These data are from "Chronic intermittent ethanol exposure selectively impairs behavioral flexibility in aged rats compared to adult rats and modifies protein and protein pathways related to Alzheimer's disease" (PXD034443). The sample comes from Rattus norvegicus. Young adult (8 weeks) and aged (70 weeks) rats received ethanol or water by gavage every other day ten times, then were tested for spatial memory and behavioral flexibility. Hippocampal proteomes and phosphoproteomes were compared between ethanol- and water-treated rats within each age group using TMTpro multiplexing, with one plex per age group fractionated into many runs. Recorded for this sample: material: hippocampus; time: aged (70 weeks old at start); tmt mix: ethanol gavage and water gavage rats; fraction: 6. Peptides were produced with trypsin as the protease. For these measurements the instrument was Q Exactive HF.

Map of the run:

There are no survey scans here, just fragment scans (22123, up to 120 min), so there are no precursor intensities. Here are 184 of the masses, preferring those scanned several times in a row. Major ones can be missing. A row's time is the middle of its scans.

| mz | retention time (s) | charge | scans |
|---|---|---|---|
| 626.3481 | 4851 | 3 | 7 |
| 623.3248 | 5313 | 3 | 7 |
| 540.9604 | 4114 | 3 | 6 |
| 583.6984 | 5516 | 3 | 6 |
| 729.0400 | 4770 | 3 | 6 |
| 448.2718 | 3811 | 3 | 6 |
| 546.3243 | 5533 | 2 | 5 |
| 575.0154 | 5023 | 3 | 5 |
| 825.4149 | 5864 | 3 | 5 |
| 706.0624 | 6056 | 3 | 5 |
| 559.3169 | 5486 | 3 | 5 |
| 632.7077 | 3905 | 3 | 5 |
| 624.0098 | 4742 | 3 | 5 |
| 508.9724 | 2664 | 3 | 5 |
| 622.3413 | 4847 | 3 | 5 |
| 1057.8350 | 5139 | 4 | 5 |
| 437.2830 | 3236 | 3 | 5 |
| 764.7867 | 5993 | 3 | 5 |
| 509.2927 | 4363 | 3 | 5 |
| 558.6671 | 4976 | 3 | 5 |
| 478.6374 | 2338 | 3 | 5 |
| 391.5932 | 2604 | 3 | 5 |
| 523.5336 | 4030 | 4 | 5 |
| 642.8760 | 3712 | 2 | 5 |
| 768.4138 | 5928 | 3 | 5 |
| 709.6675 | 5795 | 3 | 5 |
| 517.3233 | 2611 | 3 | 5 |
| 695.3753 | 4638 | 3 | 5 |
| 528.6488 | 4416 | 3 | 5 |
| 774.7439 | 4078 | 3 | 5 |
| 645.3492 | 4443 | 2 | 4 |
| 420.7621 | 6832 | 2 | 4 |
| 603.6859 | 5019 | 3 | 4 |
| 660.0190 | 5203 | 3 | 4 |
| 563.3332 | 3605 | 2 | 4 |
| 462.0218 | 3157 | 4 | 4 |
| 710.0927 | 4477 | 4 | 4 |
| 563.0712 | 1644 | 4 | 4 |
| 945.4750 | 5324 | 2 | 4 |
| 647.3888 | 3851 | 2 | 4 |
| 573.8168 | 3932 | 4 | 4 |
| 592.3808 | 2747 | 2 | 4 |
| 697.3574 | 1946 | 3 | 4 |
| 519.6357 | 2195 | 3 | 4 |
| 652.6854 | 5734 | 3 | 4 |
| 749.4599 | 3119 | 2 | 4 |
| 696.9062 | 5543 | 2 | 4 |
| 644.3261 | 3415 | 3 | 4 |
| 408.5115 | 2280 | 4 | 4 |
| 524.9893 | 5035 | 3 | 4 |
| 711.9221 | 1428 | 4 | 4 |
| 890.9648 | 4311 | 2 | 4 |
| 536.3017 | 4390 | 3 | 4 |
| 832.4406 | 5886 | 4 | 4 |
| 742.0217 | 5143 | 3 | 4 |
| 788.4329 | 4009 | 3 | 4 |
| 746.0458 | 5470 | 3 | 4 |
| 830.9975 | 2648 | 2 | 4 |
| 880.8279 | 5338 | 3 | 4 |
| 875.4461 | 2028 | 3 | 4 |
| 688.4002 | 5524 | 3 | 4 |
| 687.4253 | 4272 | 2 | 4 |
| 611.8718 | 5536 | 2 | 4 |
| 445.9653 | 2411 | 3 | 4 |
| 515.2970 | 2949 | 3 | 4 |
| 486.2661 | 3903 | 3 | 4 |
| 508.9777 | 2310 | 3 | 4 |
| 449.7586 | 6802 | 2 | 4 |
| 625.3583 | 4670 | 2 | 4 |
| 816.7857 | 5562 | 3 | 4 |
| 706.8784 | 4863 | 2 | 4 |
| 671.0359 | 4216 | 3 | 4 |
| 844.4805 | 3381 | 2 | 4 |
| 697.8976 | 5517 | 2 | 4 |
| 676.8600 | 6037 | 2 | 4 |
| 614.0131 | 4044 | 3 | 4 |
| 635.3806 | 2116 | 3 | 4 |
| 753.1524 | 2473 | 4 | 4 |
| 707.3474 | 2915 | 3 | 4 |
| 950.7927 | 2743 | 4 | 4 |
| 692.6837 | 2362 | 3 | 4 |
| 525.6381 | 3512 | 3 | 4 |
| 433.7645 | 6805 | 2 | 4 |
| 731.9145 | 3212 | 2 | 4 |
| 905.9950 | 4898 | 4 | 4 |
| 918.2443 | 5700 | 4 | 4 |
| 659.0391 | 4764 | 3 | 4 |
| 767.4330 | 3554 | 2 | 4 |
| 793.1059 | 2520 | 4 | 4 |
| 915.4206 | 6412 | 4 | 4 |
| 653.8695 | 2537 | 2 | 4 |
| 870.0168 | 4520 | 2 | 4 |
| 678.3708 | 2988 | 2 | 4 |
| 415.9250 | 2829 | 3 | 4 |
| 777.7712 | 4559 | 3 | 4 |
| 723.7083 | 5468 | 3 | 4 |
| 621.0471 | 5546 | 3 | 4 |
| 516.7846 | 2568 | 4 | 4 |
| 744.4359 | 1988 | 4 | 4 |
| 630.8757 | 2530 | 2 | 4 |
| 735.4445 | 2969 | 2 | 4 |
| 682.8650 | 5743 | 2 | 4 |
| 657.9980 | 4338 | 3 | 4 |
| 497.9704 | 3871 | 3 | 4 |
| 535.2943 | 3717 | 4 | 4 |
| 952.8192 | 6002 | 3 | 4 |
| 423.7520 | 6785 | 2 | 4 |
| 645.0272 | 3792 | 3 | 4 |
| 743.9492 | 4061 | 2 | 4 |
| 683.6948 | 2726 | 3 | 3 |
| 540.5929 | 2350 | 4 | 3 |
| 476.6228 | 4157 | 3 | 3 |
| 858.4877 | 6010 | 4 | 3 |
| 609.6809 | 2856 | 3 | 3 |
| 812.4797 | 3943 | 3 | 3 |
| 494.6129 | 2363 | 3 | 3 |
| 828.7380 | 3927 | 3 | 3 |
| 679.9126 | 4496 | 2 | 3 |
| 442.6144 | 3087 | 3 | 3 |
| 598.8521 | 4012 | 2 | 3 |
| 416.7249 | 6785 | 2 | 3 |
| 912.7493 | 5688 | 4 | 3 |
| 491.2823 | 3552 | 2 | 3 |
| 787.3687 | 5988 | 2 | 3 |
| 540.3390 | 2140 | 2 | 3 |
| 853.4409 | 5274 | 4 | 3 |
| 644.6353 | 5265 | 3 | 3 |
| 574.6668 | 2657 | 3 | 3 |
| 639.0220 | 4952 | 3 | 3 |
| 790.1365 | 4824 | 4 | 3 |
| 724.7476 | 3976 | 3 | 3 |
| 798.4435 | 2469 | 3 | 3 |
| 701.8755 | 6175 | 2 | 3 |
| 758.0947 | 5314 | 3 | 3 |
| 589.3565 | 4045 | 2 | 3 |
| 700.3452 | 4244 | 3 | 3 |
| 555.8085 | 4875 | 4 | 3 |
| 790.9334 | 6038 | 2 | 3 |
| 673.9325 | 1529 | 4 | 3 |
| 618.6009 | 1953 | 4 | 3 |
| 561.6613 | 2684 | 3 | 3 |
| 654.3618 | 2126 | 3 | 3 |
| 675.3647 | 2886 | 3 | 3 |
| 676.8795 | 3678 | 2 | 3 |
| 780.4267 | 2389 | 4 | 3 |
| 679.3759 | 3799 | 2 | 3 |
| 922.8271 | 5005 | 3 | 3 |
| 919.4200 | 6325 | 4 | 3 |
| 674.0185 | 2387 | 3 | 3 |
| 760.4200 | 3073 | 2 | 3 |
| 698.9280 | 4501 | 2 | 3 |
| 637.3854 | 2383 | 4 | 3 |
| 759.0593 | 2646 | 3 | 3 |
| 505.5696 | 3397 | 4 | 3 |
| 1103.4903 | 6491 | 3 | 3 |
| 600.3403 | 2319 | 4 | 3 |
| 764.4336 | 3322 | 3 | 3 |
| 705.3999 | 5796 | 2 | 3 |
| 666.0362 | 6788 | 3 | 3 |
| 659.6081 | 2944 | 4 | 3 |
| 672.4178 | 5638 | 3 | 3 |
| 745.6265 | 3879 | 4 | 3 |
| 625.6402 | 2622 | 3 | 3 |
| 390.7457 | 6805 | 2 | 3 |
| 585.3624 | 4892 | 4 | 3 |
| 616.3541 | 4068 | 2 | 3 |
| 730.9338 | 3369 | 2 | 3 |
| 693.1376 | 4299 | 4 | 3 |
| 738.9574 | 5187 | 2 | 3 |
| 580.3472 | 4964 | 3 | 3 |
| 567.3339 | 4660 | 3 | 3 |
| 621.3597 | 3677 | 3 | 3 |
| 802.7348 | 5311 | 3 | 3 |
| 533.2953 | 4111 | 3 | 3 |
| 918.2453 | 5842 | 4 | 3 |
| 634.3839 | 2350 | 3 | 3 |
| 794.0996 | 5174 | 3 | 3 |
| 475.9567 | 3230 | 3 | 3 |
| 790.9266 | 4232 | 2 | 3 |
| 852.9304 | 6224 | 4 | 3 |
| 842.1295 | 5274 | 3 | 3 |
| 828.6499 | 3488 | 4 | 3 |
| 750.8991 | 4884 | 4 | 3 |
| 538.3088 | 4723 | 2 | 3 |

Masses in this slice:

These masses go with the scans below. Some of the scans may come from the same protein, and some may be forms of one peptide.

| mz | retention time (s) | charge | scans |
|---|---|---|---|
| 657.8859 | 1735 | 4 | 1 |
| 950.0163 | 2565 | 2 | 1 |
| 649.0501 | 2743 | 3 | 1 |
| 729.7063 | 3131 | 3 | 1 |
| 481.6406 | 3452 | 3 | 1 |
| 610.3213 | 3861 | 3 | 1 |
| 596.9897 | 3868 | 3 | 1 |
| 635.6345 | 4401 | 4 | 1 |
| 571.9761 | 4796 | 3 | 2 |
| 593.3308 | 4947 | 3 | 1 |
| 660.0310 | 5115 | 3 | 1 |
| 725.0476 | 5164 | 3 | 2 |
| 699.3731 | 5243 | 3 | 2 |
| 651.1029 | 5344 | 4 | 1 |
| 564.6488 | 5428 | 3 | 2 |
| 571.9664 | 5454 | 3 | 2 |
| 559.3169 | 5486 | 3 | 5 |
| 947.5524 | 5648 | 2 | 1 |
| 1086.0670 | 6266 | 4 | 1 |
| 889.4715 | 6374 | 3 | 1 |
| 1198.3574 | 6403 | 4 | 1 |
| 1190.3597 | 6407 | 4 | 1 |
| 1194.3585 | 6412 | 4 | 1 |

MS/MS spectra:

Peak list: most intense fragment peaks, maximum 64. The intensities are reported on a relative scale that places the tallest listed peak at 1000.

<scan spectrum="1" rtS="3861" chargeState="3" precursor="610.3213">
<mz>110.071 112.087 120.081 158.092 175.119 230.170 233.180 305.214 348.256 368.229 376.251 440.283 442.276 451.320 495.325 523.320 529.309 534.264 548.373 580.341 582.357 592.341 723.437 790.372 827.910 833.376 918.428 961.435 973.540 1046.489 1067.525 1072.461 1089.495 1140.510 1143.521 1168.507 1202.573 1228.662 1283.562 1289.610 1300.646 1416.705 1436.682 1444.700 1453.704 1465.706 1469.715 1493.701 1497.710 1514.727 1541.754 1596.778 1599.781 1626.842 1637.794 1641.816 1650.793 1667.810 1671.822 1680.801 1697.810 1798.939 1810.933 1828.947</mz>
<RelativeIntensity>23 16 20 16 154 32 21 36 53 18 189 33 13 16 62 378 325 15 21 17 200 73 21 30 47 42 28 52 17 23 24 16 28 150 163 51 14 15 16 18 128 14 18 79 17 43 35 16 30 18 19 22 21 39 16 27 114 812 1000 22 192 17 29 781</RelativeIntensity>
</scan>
Top hit: [TMTpro]-AFSIQGAPSDSGPLR plus a sodium ion in place of a proton (+21.982 Da), site not determined 90%
From: Amphiphysin (Amph, O08838)
Matched peaks:
p: 1828.947
b2: 523.320
y5: 529.309
a3: 582.357
b1: 376.251
y1: 175.119
b10: 1300.646
b12: 1444.700
b3-H2O: 592.341
a2: 495.325
a1: 348.256
y10-NH3: 961.435
y8-NH3: 833.376
cleaved tag: 305.214
y11-NH3: 1089.495
b4: 723.437
F immonium: 120.081
b13: 1541.754
y14-NH3: 1436.682
y13-NH3: 1289.610
y3-NH3: 368.229
y14: 1453.704
y1-NH3: 158.092
R-NH3 immonium: 112.087
y12-NH3: 1202.573
a12: 1416.705
y4: 442.276

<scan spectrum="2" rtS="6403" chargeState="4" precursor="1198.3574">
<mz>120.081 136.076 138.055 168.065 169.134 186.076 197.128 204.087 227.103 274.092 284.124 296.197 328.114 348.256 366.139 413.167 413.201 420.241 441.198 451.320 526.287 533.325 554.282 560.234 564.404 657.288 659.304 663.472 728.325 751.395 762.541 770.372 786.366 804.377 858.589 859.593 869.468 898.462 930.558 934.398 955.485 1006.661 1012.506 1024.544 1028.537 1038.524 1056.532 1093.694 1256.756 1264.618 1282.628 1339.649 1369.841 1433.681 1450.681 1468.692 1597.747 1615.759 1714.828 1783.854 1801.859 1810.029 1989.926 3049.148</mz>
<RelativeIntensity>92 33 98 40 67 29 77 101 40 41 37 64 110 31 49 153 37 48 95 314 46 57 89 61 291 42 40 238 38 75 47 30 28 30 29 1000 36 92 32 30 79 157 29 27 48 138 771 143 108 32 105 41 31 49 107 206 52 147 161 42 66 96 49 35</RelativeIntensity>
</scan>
Top hit: [TMTpro]-DIW[Dioxidation]FGTPEGEFVSMGVISDGNSYGVPDDLLYSFPVVIK[TMTpro] 90%
From: Malate dehydrogenase, cytoplasmic (Mdh1, O88989)
Matched peaks:
y5: 859.593
b6: 1056.532
y1: 451.320
y2: 564.404
y3: 663.472
b10: 1468.692
b12: 1714.828
y6: 1006.661
int. PEGE: 413.167
b11: 1615.759
y7: 1093.694
b6-H2O: 1038.524
int. PDD: 328.114
y8: 1256.756
b10-H2O: 1450.681
b8: 1282.628
y13: 1810.029
int. PDDL: 441.198
b4: 898.462
F immonium: 120.081
int. PDDLL: 554.282
b5: 955.485
int. VP: 197.128
b3: 751.395
int. VP-CO: 169.134
b13: 1801.859
int. PVV: 296.197
int. PEGEF: 560.234
b2: 533.325
b11-H2O: 1597.747
b15: 1989.926
a6: 1028.537
b1: 420.241
y4: 762.541
b13-H2O: 1783.854
b9: 1339.649
int. PEGEFV: 659.304
int. PE: 227.103
int. PEG: 284.124
Y immonium: 136.076
b8-H2O: 1264.618
y9: 1369.841

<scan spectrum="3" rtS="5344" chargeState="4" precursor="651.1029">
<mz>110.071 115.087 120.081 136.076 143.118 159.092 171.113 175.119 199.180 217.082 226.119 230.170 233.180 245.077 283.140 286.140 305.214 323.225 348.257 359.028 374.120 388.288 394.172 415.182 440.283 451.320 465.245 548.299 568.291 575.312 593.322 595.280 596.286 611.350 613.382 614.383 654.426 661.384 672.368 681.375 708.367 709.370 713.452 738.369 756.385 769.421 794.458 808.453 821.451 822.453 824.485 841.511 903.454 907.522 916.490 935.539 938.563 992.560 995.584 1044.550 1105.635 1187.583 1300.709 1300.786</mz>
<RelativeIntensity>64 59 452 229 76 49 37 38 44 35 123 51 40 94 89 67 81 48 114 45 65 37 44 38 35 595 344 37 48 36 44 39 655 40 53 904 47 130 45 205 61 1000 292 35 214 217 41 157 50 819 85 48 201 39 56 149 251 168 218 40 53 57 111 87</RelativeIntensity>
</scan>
Top hit: [TMTpro]-C[Carbamidomethyl]MILIGIDEEQGPQVYK[TMTpro] 99%
From: Proteasome subunit alpha type-6 (Psma6, P60901)
Matched peaks:
b3: 709.370
y2: 614.383
b4: 822.453
b2: 596.286
y1: 451.320
b1: 465.245
y3: 713.452
y5: 938.563
Y immonium: 136.076
y6: 995.584
a3: 681.375
b6: 992.560
b5: 935.539
int. PQ: 226.119
int. DE: 245.077
int. QGP: 283.140
y4-NH3: 824.485
cleaved tag: 305.214
int. IG-CO: 143.118
int. GID: 286.140
int. DEE: 374.120
b7: 1105.635
a2: 568.291
y4: 841.511
a4: 794.458
int. GIDE: 415.182
int. IG: 171.113
int. DE-CO: 217.082

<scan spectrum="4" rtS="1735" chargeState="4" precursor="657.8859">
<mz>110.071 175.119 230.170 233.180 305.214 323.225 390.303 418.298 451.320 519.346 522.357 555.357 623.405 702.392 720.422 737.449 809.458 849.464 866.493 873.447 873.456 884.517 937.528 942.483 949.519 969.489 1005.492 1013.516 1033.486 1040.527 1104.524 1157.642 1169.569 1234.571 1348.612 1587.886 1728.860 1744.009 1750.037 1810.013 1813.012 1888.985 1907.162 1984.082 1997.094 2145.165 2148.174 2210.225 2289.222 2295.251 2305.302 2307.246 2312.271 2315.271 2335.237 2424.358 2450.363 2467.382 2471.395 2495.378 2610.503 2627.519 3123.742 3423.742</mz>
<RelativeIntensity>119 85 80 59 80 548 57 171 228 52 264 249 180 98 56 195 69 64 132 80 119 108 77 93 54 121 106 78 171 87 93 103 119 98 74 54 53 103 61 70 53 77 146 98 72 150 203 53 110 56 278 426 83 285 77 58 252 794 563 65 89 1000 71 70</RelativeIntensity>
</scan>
Top hit: no confident match

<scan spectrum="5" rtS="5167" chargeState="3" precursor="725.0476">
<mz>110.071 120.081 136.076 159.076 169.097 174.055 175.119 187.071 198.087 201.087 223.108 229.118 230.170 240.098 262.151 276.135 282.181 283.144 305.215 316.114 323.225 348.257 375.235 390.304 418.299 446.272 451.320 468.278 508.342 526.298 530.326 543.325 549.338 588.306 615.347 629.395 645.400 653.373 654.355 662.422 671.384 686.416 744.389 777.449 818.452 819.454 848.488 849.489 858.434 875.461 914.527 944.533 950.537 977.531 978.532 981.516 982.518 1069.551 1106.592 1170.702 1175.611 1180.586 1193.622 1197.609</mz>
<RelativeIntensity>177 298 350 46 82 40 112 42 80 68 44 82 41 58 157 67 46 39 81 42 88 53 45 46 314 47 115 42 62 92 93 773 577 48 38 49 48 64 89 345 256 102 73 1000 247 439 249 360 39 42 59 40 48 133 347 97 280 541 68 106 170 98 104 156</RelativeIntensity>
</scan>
Top hit: [TMTpro]-LMIDAEQSYFQPAISR 99%
From: Proline dehydrogenase (Prodh, F1MAR6)
Matched peaks:
b4: 777.449
y5: 543.325
b2: 549.338
Y immonium: 136.076
b3: 662.422
b1: 418.299
F immonium: 120.081
y6: 671.384
b5: 848.488
y7: 818.452
y2: 262.151
b6: 977.531
y1: 175.119
y8: 981.516
y5-NH3: 526.298
y6-NH3: 654.355
int. PA: 169.097
int. ID: 229.118
cleaved tag: 305.215
int. AE: 201.087
int. FQ: 276.135
y6-H2O: 653.373
y4: 446.272
int. DA-CO: 159.076
int. PAI: 282.181
a1: 390.304
y3: 375.235
int. DA: 187.071
int. DAE: 316.114

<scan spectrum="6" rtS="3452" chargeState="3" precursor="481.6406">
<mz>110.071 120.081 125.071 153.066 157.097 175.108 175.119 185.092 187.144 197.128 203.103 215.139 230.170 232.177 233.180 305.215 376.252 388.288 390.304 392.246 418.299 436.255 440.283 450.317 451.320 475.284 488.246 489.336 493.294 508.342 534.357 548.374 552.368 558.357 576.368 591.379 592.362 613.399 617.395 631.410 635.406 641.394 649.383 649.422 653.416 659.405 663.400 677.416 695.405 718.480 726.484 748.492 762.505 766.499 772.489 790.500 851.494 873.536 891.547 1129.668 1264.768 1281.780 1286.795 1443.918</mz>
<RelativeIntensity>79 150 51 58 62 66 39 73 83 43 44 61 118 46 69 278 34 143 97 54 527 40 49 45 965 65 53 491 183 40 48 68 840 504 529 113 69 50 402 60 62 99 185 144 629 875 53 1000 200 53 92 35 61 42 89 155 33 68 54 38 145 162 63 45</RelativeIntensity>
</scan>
Top hit: [TMTpro]-LASTLTTK[TMTpro] 99%
From: Cytochrome b-c1 complex subunit 2, mitochondrial (Uqcrc2, P32551)
Matched peaks:
b4: 677.416
y1: 451.320
b4-H2O: 659.405
y2: 552.368
y3: 653.416
b3: 576.368
b1: 418.299
b3-H2O: 558.357
b2: 489.336
cleaved tag: 305.215
b5: 790.500
a4: 649.422
a1: 390.304
b5-H2O: 772.489
int. TL-CO: 187.144
int. TT-H2O: 185.092
a3: 548.374
b6-H2O: 873.536
int. TT-CO: 175.108
y3-H2O: 635.406
a5: 762.505
int. TL: 215.139
b6: 891.547
y2-H2O: 534.357
int. TT: 203.103
int. TL-H2O: 197.128
y4: 766.499
y4-H2O: 748.492

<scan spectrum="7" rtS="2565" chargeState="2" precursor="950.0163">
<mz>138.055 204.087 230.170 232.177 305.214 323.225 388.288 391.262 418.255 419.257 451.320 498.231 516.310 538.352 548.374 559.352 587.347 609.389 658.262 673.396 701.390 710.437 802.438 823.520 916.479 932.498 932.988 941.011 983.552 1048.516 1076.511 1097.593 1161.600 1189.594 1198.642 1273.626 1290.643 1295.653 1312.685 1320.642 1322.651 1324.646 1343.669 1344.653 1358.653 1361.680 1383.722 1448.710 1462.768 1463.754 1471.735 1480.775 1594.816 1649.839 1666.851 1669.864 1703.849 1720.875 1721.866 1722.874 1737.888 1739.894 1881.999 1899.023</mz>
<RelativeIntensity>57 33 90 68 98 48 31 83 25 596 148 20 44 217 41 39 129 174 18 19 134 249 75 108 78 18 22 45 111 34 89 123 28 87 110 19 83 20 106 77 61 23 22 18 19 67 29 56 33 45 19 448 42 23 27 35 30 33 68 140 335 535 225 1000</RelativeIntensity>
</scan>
Top hit: [TMTpro]-NPANTNC[Carbamidomethyl]LTASK[TMTpro] 99%
From: Malate dehydrogenase, cytoplasmic (Mdh1, O88989)
Matched peaks:
p: 1899.023
b1: 419.257
y11: 1480.775
y4: 710.437
y2: 538.352
y3: 609.389
y1: 451.320
b4: 701.390
b3: 587.347
y7: 1097.593
y6: 983.552
y8: 1198.642
y5: 823.520
y9: 1312.685
cleaved tag: 305.214
b7: 1076.511
b8: 1189.594
b9: 1290.643
a1: 391.262
b6: 916.479
b5: 802.438
b10: 1361.680
b11: 1448.710
y11-NH3: 1463.754
p-H2O^2: 941.011
b2: 516.310
a3: 559.352
a7: 1048.516
y11-H2O: 1462.768
y10: 1383.722
a8: 1161.600
b10-H2O: 1343.669
y9-NH3: 1295.653
int. PANTN: 498.231
a4: 673.396
b9-NH3: 1273.626
b10-NH3: 1344.653
int. PANTNC[Carbamidomethyl]: 658.262

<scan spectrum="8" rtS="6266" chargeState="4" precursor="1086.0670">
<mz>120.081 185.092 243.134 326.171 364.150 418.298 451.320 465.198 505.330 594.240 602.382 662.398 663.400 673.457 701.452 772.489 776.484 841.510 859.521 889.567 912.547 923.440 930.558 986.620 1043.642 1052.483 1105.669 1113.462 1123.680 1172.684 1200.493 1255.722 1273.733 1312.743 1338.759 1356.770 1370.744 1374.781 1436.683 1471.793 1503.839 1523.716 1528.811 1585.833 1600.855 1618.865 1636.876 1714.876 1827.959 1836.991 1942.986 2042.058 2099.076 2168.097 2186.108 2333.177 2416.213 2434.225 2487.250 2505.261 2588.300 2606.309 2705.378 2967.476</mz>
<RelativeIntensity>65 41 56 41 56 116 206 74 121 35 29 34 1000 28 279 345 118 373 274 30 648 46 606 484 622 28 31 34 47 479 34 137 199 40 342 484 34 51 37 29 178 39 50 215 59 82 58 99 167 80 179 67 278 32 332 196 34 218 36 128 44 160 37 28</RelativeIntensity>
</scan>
Top hit: [TMTpro]-ISPVASALETTFDVTATFSGVDLEGGTC[Carbamidomethyl]SHPLIPDK[TMTpro] 99%
From: Isoleucine--tRNA ligase, mitochondrial (Iars2, A0A0G2K261)
Matched peaks:
y3: 663.400
b7-H2O: 912.547
b8: 1043.642
b7: 930.558
b11-H2O: 1356.770
y6: 986.620
b9: 1172.684
b6-H2O: 841.510
b5: 772.489
y18: 2186.108
b4: 701.452
y17: 2099.076
b6: 859.521
y20: 2434.225
y12: 1585.833
y1: 451.320
b10: 1273.733
y19: 2333.177
y15: 1942.986
b12-H2O: 1503.839
y14: 1827.959
y22: 2606.309
b10-H2O: 1255.722
y21: 2505.261
b2: 505.330
y4: 776.484
b1: 418.298
y13: 1714.876
b13-H2O: 1618.865
b15: 1836.991
int. TTFD: 465.198
y16: 2042.058
F immonium: 120.081
b13: 1636.876
int. LE: 243.134
int. TFD: 364.150
b11: 1374.781
y11: 1528.811
y7: 1123.680
y22-H2O: 2588.300
int. IPD: 326.171
int. SP: 185.092
y23: 2705.378
y21-H2O: 2487.250
y9: 1370.744
y20-H2O: 2416.213
y18-H2O: 2168.097
y7-H2O: 1105.669
y5: 889.567
b3: 602.382
y10: 1471.793
y25: 2967.476
a4: 673.457

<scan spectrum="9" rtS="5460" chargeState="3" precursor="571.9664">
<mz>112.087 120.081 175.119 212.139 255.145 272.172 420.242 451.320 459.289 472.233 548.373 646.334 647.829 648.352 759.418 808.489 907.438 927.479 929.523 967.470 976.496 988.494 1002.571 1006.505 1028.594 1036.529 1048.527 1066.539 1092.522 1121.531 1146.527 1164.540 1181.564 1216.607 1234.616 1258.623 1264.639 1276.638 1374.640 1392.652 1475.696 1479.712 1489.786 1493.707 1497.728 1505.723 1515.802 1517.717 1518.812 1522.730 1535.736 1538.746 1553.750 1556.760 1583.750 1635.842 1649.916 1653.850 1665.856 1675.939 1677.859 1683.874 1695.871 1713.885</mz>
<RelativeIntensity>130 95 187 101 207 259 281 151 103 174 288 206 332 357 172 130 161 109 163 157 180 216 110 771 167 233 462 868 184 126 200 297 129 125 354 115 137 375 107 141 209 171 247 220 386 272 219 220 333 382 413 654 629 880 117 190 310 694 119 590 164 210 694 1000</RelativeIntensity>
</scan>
Top hit: [TMTpro]-DLDVAVLVGSMPR, carrying a calcium ion in place of two protons (+37.947 Da) at an undetermined site 90%
From: Malate dehydrogenase, cytoplasmic (Mdh1, O88989)
Matched peaks:
p: 1713.885
y12-H2O: 1276.638
y12^2: 647.829
y11-NH3: 1164.540
b1: 420.242
y2: 272.172
y2-NH3: 255.145
y6: 646.334
y1: 175.119
y4-H2O: 472.233
y7: 759.418
y10: 1028.594
y9: 929.523
R-NH3 immonium: 112.087
y11: 1181.564

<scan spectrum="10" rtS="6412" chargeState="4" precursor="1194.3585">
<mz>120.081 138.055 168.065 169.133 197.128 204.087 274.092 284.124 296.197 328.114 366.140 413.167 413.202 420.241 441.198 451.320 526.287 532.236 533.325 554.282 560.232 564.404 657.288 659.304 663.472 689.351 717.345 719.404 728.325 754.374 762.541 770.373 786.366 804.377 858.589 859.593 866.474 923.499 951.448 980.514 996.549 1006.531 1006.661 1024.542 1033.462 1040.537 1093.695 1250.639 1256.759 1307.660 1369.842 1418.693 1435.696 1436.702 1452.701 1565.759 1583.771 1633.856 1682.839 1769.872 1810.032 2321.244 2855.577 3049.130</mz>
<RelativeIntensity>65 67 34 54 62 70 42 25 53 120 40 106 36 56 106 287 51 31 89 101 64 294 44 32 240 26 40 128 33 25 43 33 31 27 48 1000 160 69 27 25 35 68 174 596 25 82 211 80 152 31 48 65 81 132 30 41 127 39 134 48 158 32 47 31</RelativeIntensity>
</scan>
Compared with scan 2, the neutral mass is about 16.00 Da lighter. The peaks in common include that scan's y3, y4, y5, y6, y7, y8, y9 and y13.
Top hit: [TMTpro]-DIWFGTPEGEFVSM[Oxidation]GVISDGNSYGVPDDLLYSFPVVIK[TMTpro] 99%
From: Malate dehydrogenase, cytoplasmic (Mdh1, O88989)
Matched peaks:
y5: 859.593
b6: 1024.542
y2: 564.404
y1: 451.320
y3: 663.472
y7: 1093.695
y6: 1006.661
b4: 866.474
y13: 1810.032
y8: 1256.759
b12: 1682.839
b10: 1436.702
b3: 719.404
b11: 1583.771
int. PDD: 328.114
int. PEGE: 413.167
int. PDDL: 441.198
int. PDDLL: 554.282
b2: 533.325
b8: 1250.639
b5: 923.499
b6-H2O: 1006.531
F immonium: 120.081
b10-H2O: 1418.693
int. PEGEF: 560.232
int. VP: 197.128
b1: 420.241
int. VP-CO: 169.133
int. PVV: 296.197
y9: 1369.842
b13: 1769.872
y4: 762.541
b11-H2O: 1565.759
int. PDDLLY: 717.345
a6: 996.549
int. PEGEFV: 659.304
b9: 1307.660
int. PEG: 284.124

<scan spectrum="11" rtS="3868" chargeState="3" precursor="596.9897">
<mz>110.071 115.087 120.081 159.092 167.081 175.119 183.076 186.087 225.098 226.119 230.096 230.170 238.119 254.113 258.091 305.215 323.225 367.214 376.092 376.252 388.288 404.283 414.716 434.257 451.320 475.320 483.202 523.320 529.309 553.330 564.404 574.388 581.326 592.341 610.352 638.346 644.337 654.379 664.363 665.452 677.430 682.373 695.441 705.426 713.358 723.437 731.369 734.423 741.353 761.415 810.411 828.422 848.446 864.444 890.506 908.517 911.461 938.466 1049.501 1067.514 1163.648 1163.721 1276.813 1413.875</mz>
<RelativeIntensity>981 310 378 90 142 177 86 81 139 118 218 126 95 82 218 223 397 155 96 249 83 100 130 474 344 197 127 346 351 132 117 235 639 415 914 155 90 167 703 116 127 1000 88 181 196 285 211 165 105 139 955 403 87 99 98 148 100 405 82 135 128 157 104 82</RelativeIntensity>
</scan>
Top hit: no peptide assigned

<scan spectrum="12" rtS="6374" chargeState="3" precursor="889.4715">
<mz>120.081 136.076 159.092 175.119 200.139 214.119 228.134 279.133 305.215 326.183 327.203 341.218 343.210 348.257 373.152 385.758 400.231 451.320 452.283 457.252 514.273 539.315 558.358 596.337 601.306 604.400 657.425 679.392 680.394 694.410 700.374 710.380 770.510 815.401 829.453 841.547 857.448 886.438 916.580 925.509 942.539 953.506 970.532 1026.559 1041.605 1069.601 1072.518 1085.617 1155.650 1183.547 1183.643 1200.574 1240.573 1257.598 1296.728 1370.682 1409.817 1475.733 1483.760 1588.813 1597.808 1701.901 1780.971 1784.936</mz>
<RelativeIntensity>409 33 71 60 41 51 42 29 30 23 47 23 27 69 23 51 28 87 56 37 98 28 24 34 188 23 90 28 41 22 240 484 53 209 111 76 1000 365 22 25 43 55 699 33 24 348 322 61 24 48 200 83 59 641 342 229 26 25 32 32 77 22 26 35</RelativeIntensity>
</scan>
Top hit: [TMTpro]-FSGNFLVNLLGQWADVSGGGPAR 99%
From: SEC61 translocon subunit alpha 2 (Sec61a2, A0A8I6AEC5)
Matched peaks:
b5: 857.448
b6: 970.532
y13: 1257.598
b4: 710.380
F immonium: 120.081
y10: 886.438
b7: 1069.601
b9: 1296.728
y11: 1072.518
y8: 700.374
y14: 1370.682
y9: 815.401
b8: 1183.643
y7: 601.306
a5: 829.453
y6: 514.273
y12: 1200.574
y16: 1597.808
W immonium: 159.092
y1: 175.119
y13-NH3: 1240.573
b1: 452.283
b6-NH3: 953.506
int. VN: 214.119
y12-NH3: 1183.547
int. LVN: 327.203
a6: 942.539
int. NL: 228.134
int. NL-CO: 200.139
y5: 457.252
b3: 596.337
y15: 1483.760
cleaved tag: 305.215
y4: 400.231
b2: 539.315
y3: 343.210
b10: 1409.817
b13: 1780.971
a8: 1155.650
a7: 1041.605
int. NLL: 341.218
y3-NH3: 326.183
int. WAD: 373.152

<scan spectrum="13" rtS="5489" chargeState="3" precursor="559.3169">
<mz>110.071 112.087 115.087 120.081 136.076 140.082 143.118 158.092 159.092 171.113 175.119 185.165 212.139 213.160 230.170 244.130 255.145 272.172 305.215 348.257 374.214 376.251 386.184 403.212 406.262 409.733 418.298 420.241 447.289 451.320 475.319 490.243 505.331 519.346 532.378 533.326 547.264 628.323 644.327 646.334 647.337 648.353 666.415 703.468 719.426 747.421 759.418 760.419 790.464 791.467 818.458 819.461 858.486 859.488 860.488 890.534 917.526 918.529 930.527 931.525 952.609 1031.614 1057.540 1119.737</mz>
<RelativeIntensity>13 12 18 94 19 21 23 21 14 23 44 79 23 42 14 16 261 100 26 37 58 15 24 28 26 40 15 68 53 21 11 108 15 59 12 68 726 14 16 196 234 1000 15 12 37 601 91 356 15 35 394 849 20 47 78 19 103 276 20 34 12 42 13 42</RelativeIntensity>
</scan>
Compared with scan 9, this peptide measures about 37.95 Da lighter. The peaks in common include scan 9's b1, y1, y2, y6 and y7.
Top hit: [TMTpro]-DLDVAVLVGSMPR 99%
From: Malate dehydrogenase, cytoplasmic (Mdh1, O88989)
Matched peaks:
b3: 648.353
y5: 547.264
b4: 747.421
b5: 818.458
y2-NH3: 255.145
y6: 646.334
y4: 490.243
b6: 917.526
y2: 272.172
y7: 759.418
int. VL-CO: 185.165
b1: 420.241
b2: 533.326
y1: 175.119
int. VL: 213.160
a4: 719.426
y3: 403.212
cleaved tag: 305.215
y3-NH3: 386.184
int. VA-CO: 143.118
int. VA: 171.113
y1-NH3: 158.092
y8: 858.486
int. VGS: 244.130
a2: 505.331
a5: 790.464
y6-H2O: 628.323
R-NH3 immonium: 112.087

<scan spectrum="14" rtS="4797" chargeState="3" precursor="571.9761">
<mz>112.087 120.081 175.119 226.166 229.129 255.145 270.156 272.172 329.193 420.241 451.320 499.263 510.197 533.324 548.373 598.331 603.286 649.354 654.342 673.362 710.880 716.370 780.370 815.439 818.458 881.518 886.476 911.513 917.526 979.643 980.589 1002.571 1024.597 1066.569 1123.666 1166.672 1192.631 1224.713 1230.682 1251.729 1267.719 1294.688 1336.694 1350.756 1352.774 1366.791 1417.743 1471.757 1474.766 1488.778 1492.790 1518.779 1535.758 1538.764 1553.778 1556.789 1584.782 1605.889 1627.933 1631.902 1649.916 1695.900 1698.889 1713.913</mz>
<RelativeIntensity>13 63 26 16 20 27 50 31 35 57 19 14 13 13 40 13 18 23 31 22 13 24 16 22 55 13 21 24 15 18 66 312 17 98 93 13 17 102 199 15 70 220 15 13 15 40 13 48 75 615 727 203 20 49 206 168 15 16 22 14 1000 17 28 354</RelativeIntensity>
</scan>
Top hit: none found

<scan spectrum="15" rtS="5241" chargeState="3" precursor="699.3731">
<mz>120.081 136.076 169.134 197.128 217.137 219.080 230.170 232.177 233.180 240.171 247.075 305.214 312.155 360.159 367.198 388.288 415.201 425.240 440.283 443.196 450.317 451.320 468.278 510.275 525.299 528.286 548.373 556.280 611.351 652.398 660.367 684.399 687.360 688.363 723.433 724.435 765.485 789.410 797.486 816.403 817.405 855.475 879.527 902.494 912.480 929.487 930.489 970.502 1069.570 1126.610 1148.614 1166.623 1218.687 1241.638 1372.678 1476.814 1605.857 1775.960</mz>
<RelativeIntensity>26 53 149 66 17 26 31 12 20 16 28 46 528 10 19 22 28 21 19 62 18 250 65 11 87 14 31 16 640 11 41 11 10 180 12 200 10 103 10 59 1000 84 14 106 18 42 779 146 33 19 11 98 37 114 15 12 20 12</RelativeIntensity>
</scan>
Top hit: [TMTpro]-YGYEIPVDMLC[Carbamidomethyl]K[TMTpro] 99%
From: Proteasome subunit alpha type-6 (Psma6, P60901)
Matched peaks:
b4: 817.405
b5: 930.489
y2: 611.351
int. PVD: 312.155
y1: 451.320
y3: 724.435
b3: 688.363
int. PV-CO: 169.134
y5: 970.502
b8: 1241.638
a5: 902.494
a4: 789.410
y7: 1166.623
b2: 525.299
y4: 855.475
int. PV: 197.128
b1: 468.278
int. PVDM: 443.196
Y immonium: 136.076
cleaved tag: 305.214
a3: 660.367
y6: 1069.570
int. DM: 247.075
int. DM-CO: 219.080
int. IPVD: 425.240
b7: 1126.610
a1: 440.283
b5-H2O: 912.480
int. PVDML: 556.280
b9: 1372.678
y7-H2O: 1148.614
int. DML: 360.159
Likely interfering peptide: [TMTpro]-LAYINPDLALEEK[TMTpro], charge 3, m/z 699.74; its peaks: b3 652.398, b4 765.485, b5 879.527, y8 1218.687

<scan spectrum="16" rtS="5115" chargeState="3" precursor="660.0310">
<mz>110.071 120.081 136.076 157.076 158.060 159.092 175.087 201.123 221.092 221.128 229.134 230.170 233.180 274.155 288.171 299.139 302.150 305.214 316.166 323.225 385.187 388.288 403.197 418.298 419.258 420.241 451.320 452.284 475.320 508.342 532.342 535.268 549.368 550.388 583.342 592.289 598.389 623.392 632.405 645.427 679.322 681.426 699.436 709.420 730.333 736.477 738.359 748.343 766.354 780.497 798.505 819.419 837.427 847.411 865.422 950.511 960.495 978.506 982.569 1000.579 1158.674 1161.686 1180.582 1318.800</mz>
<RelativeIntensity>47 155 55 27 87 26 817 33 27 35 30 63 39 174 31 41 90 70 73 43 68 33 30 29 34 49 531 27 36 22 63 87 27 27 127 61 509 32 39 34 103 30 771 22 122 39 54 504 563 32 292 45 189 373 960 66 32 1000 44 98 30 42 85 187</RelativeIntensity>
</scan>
Top hit: [TMTpro]-DDGSSVIW[Oxidation]VTFK[TMTpro] 90%
From: Coactosin-like protein (Cotl1, B0BNA5)
Matched peaks:
b7: 978.506
b6: 865.422
y3: 699.436
b5: 766.354
y1: 451.320
y2: 598.389
b5-H2O: 748.343
b6-H2O: 847.411
y4: 798.505
a6: 837.427
int. W[Oxidation]V-CO: 274.155
F immonium: 120.081
b4: 679.322
y5: 1000.579
int. W[Oxidation]V: 302.150
b2: 535.268
b8: 1180.582
int. IW[Oxidation]: 316.166
cleaved tag: 305.214
int. W[Oxidation]VT-H2O: 385.187
a7: 950.511
b3: 592.289
a5: 738.359
b1: 420.241
y5-H2O: 982.569
int. VT: 201.123
b7-H2O: 960.495
y4-H2O: 780.497
int. IW[Oxidation]-CO: 288.171
int. W[Oxidation]VT: 403.197
y3-H2O: 681.426
W immonium: 159.092

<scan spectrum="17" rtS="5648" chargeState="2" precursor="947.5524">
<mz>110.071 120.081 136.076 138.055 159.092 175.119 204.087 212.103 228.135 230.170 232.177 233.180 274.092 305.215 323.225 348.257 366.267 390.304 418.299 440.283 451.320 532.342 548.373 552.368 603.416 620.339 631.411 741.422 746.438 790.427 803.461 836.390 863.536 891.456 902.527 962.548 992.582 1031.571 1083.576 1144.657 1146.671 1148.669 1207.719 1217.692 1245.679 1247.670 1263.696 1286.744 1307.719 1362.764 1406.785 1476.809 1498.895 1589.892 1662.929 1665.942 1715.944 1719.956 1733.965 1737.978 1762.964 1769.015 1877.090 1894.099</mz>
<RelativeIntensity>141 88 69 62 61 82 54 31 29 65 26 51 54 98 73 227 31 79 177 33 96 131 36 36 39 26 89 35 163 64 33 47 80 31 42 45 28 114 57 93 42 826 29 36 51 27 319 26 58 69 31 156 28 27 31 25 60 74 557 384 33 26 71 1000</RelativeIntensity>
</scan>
Top hit: [TMTpro]-LNVDGVEIYVIVTR 99%
From: Phosphatidylinositol 5-phosphate 4-kinase type-2 alpha (Pip4k2a, Q9R0I8)
Matched peaks:
p: 1894.099
y10: 1148.669
y11: 1263.696
b1: 418.299
b4: 746.438
y13: 1476.809
b2: 532.342
b7: 1031.571
cleaved tag: 305.215
b8: 1144.657
b3: 631.411
y1: 175.119
y7: 863.536
a1: 390.304
y12: 1362.764
Y immonium: 136.076
b9: 1307.719
y11-H2O: 1245.679
b6: 902.527
a3: 603.416
b5: 803.461
b10: 1406.785
y8: 992.582

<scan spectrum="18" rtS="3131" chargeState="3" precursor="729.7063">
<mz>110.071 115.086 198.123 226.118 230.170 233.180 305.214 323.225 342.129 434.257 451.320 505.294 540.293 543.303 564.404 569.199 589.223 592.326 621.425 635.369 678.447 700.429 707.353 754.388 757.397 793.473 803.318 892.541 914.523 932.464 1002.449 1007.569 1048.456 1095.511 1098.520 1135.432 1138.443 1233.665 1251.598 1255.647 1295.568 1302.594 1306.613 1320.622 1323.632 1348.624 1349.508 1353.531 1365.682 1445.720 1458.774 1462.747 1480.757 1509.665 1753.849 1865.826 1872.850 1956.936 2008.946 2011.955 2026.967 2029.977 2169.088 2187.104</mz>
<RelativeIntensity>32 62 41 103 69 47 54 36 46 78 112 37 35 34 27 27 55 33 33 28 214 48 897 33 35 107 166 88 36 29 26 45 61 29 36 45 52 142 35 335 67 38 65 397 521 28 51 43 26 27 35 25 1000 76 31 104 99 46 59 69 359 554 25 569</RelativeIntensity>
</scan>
Top hit: [TMTpro]-EASDPQPEDVDGGLK[TMTpro] with a sodium ion in place of a proton (+21.982 Da) (unlocalised) 90%
From: F-actin-capping protein subunit alpha-1 (Capza1, B2GUZ5)
Matched peaks:
y11: 1480.757
b4: 707.353
p: 2187.104
y9: 1255.647
y4: 678.447
y1: 451.320
y5: 793.473
int. PQ: 226.118
y6: 892.541
b1: 434.257
b11: 1509.665
b9: 1295.568
int. PQPE[Cation:Na]D: 589.223
cleaved tag: 305.214
y7: 1007.569
int. PQ-CO: 198.123
b2: 505.294
b3: 592.326
y3: 621.425
y14: 1753.849
b6: 932.464
y2: 564.404
y10-H2O: 1365.682
y11-H2O: 1462.747

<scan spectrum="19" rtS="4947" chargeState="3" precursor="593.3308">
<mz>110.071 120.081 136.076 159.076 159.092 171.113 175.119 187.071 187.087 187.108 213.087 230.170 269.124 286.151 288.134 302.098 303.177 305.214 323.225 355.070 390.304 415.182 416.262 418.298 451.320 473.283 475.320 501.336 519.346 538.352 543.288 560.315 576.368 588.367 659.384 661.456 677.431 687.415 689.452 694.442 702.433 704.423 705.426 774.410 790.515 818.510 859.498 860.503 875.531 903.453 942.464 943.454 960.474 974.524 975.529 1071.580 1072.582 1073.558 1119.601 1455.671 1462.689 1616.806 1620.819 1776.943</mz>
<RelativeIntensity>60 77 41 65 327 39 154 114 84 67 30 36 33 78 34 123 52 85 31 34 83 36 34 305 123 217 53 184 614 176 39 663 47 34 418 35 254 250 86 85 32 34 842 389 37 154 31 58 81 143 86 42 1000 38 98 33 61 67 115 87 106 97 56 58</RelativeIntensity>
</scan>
Top hit: [TMTpro]-ITWIGEDVSGLQR 99%
From: Coactosin-like protein (Cotl1, B0BNA5)
Matched peaks:
y9: 960.474
b3: 705.426
y5: 560.315
b2: 519.346
y6: 659.384
y7: 774.410
W immonium: 159.092
b1: 418.298
a3: 677.431
b3-H2O: 687.415
y4: 473.283
b2-H2O: 501.336
y1: 175.119
b4: 818.510
y8: 903.453
int. GED: 302.098
b7: 1119.601
int. GE: 187.071
y9-H2O: 942.464
cleaved tag: 305.214
a1: 390.304
b5: 875.531
y2-NH3: 286.151
int. VS: 187.108
y10: 1073.558
int. GE-CO: 159.076
y2: 303.177
y9-NH3: 943.454
y5-NH3: 543.288
int. IG: 171.113
a4: 790.515
int. IGED: 415.182
int. TW: 288.134
y3: 416.262

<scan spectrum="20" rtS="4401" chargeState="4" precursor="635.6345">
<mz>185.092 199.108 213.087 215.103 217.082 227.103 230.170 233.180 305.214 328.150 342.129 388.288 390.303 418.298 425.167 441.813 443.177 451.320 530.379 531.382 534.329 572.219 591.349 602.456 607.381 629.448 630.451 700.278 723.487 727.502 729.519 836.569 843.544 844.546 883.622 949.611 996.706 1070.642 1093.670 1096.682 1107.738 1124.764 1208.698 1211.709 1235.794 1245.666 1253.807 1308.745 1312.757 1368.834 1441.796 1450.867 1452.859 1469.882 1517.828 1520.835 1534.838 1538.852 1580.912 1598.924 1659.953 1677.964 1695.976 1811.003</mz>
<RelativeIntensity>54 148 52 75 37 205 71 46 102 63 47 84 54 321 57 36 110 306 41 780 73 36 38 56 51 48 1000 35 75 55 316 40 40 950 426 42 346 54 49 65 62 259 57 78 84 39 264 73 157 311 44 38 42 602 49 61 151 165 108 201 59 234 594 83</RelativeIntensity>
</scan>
Top hit: [TMTpro]-LLVVDPETDEQLK[TMTpro]K[TMTpro] 99%
From: Na(+)/H(+) exchange regulatory cofactor NHE-RF1 (Nherf1, Q9JJ19)
Matched peaks:
b3: 630.451
b5: 844.546
b2: 531.382
y7: 1469.882
y9: 1695.976
y2: 883.622
y3: 996.706
b1: 418.298
b4: 729.519
y6: 1368.834
y1: 451.320
y5: 1253.807
y4: 1124.764
y9-H2O: 1677.964
int. PE: 227.103
y8: 1598.924
int. PE-CO: 199.108
int. DPET: 443.177
y8-H2O: 1580.912
cleaved tag: 305.214
y5-H2O: 1235.794
y10: 1811.003
int. VD: 215.103
int. PET: 328.150
y4-NH3: 1107.738
a3: 602.456
int. DP-CO: 185.092
a1: 390.303
b7: 1070.642
int. DP: 213.087
int. DPE: 342.129
y7-NH3: 1452.859
int. TD: 217.082
int. PETDE: 572.219
int. PETDEQ: 700.278

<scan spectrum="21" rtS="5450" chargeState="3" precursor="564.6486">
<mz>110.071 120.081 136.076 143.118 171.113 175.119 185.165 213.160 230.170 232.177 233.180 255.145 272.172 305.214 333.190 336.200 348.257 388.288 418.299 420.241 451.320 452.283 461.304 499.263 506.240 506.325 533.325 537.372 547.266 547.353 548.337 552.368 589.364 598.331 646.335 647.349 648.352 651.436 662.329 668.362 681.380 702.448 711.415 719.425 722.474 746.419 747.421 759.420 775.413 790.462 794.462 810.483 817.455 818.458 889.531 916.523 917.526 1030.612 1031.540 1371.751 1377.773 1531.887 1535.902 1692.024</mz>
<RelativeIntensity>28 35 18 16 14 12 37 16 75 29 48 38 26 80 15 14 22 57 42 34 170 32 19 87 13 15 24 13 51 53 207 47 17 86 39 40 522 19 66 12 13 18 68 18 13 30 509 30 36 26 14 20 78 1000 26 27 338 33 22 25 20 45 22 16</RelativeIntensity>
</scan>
Against scan 13, this peptide measures about 16.00 Da heavier. Recurring here: that scan's b1, b2, b3, b4, b5, b6, y1 and y2. Moved by the same mass: that scan's y4 to 506.240, y6 to 662.329, y7 to 775.413.
Top hit: [TMTpro]-DLDVAVLVGSM[Oxidation]PR 99%
From: Malate dehydrogenase, cytoplasmic (Mdh1, O88989)
Matched peaks:
b5: 818.458
b3: 648.352
b4: 747.421
b6: 917.526
y5-CH4SO: 499.263
y6-CH4SO: 598.331
cleaved tag: 305.214
y7-CH4SO: 711.415
y6: 662.329
y2-NH3: 255.145
int. VL-CO: 185.165
y7: 775.413
b1: 420.241
b7: 1030.612
a5: 790.462
y2: 272.172
a6: 889.531
b2: 533.325
y8-CH4SO: 810.483
a4: 719.425
int. VA-CO: 143.118
int. VL: 213.160
int. VA: 171.113
y4: 506.240
y1: 175.119

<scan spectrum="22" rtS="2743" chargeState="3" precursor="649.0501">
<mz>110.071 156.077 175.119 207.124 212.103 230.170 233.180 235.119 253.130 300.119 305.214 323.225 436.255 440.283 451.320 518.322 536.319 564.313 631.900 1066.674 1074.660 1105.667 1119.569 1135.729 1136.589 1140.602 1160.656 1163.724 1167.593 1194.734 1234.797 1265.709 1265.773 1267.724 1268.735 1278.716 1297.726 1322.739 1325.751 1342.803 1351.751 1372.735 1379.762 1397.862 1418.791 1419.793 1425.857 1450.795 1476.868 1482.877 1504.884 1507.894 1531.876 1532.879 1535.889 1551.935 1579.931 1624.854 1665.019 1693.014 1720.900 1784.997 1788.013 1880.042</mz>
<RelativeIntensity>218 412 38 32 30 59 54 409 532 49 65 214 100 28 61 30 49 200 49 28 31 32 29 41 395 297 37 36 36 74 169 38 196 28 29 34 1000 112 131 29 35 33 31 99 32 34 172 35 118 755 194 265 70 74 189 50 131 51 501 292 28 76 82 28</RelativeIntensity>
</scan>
Top hit: no reliable match

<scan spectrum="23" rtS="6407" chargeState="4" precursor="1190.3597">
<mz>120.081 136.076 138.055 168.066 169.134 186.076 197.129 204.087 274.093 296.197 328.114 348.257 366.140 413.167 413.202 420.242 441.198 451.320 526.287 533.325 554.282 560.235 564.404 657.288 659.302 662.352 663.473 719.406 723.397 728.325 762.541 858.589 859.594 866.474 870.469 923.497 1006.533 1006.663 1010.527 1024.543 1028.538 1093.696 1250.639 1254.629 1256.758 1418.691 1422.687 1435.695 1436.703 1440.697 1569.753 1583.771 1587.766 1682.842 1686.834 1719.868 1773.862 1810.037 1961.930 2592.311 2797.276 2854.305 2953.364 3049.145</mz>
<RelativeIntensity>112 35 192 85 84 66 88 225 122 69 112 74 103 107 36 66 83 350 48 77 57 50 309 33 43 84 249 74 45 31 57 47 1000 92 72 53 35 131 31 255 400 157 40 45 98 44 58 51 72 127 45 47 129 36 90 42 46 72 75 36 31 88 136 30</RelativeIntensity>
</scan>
Against scan 10, the neutral mass is about 16.00 Da lighter. The peaks in common include scan 10's y2, y3, y4, y5, y6, y7, y8 and y13.
Top hit: [TMTpro]-DIWFGTPEGEFVSMGVISDGNSYGVPDDLLYSFPVVIK[TMTpro] 99%
From: Malate dehydrogenase, cytoplasmic (Mdh1, O88989)
Matched peaks:
y5: 859.594
y1: 451.320
y2: 564.404
b6: 1024.543
y3: 663.473
y7: 1093.696
y6: 1006.663
F immonium: 120.081
int. PDD: 328.114
int. PEGE: 413.167
y8: 1256.758
b4: 866.474
int. VP: 197.129
int. VP-CO: 169.134
int. PDDL: 441.198
b2: 533.325
b3: 719.406
b10: 1436.703
y13: 1810.037
int. PVV: 296.197
b1: 420.242
int. PDDLL: 554.282
y4: 762.541
b5: 923.497
int. PEGEF: 560.235
b11: 1583.771
b10-H2O: 1418.691
int. PEGEFV: 659.302
b8: 1250.639
b12: 1682.842
b6-H2O: 1006.533
Y immonium: 136.076

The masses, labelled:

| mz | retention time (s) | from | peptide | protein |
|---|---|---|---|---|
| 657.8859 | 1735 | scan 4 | unassigned | - |
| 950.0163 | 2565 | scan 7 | [TMTpro]-NPANTNC[Carbamidomethyl]LTASK[TMTpro] | Mdh1 |
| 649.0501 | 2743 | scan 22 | unassigned | - |
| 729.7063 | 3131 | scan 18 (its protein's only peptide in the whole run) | [TMTpro]-EASDPQPEDVDGGLK[TMTpro] + a sodium ion in place of a proton (+21.982 Da) (site open) | Capza1 (rests on one peptide) |
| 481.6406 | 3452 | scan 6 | [TMTpro]-LASTLTTK[TMTpro] | Uqcrc2 |
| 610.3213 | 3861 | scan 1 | [TMTpro]-AFSIQGAPSDSGPLR and a sodium ion in place of a proton (+21.982 Da), position not fixed by the fragments | Amph |
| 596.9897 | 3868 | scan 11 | unassigned | - |
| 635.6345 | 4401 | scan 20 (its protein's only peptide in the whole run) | [TMTpro]-LLVVDPETDEQLK[TMTpro]K[TMTpro] | Nherf1 (rests on one peptide) |
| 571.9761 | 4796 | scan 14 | unassigned | - |
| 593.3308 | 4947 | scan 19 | [TMTpro]-ITWIGEDVSGLQR | Cotl1 |
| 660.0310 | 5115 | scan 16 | [TMTpro]-DDGSSVIW[Oxidation]VTFK[TMTpro] | Cotl1 |
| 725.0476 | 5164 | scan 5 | [TMTpro]-LMIDAEQSYFQPAISR | Prodh |
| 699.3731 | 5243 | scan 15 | [TMTpro]-YGYEIPVDMLC[Carbamidomethyl]K[TMTpro] | Psma6 |
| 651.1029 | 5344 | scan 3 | [TMTpro]-C[Carbamidomethyl]MILIGIDEEQGPQVYK[TMTpro] | Psma6 |
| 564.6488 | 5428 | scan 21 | [TMTpro]-DLDVAVLVGSM[Oxidation]PR | Mdh1 |
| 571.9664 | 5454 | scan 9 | [TMTpro]-DLDVAVLVGSMPR, carrying a calcium ion in place of two protons (+37.947 Da) at an undetermined site | Mdh1 |
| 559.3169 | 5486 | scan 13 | [TMTpro]-DLDVAVLVGSMPR | Mdh1 |
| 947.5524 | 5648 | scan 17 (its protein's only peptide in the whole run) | [TMTpro]-LNVDGVEIYVIVTR | Pip4k2a (rests on one peptide) |
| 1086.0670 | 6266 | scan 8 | [TMTpro]-ISPVASALETTFDVTATFSGVDLEGGTC[Carbamidomethyl]SHPLIPDK[TMTpro] | Iars2 |
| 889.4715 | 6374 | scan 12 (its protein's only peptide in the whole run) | [TMTpro]-FSGNFLVNLLGQWADVSGGGPAR | Sec61a2 (rests on one peptide) |
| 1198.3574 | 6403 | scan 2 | [TMTpro]-DIW[Dioxidation]FGTPEGEFVSMGVISDGNSYGVPDDLLYSFPVVIK[TMTpro] | Mdh1 |
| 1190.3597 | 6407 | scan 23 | [TMTpro]-DIWFGTPEGEFVSMGVISDGNSYGVPDDLLYSFPVVIK[TMTpro] | Mdh1 |
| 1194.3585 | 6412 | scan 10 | [TMTpro]-DIWFGTPEGEFVSM[Oxidation]GVISDGNSYGVPDDLLYSFPVVIK[TMTpro] | Mdh1 |

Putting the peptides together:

- Scans 2, 7, 9, 10, 13, 21 and 23: 3 peptides of Malate dehydrogenase, cytoplasmic (Mdh1, O88989). These scans cover residues 80-92, 131-142 and 256-293 of its 334 residues.
- Scans 3 and 15: 2 peptides of Proteasome subunit alpha type-6 (Psma6, P60901). These scans cover residues 105-116 and 137-153 of its 246 residues.
- Scans 16 and 19: 2 peptides of Coactosin-like protein (Cotl1, B0BNA5). These scans cover residues 19-30 and 79-91 of its 142 residues.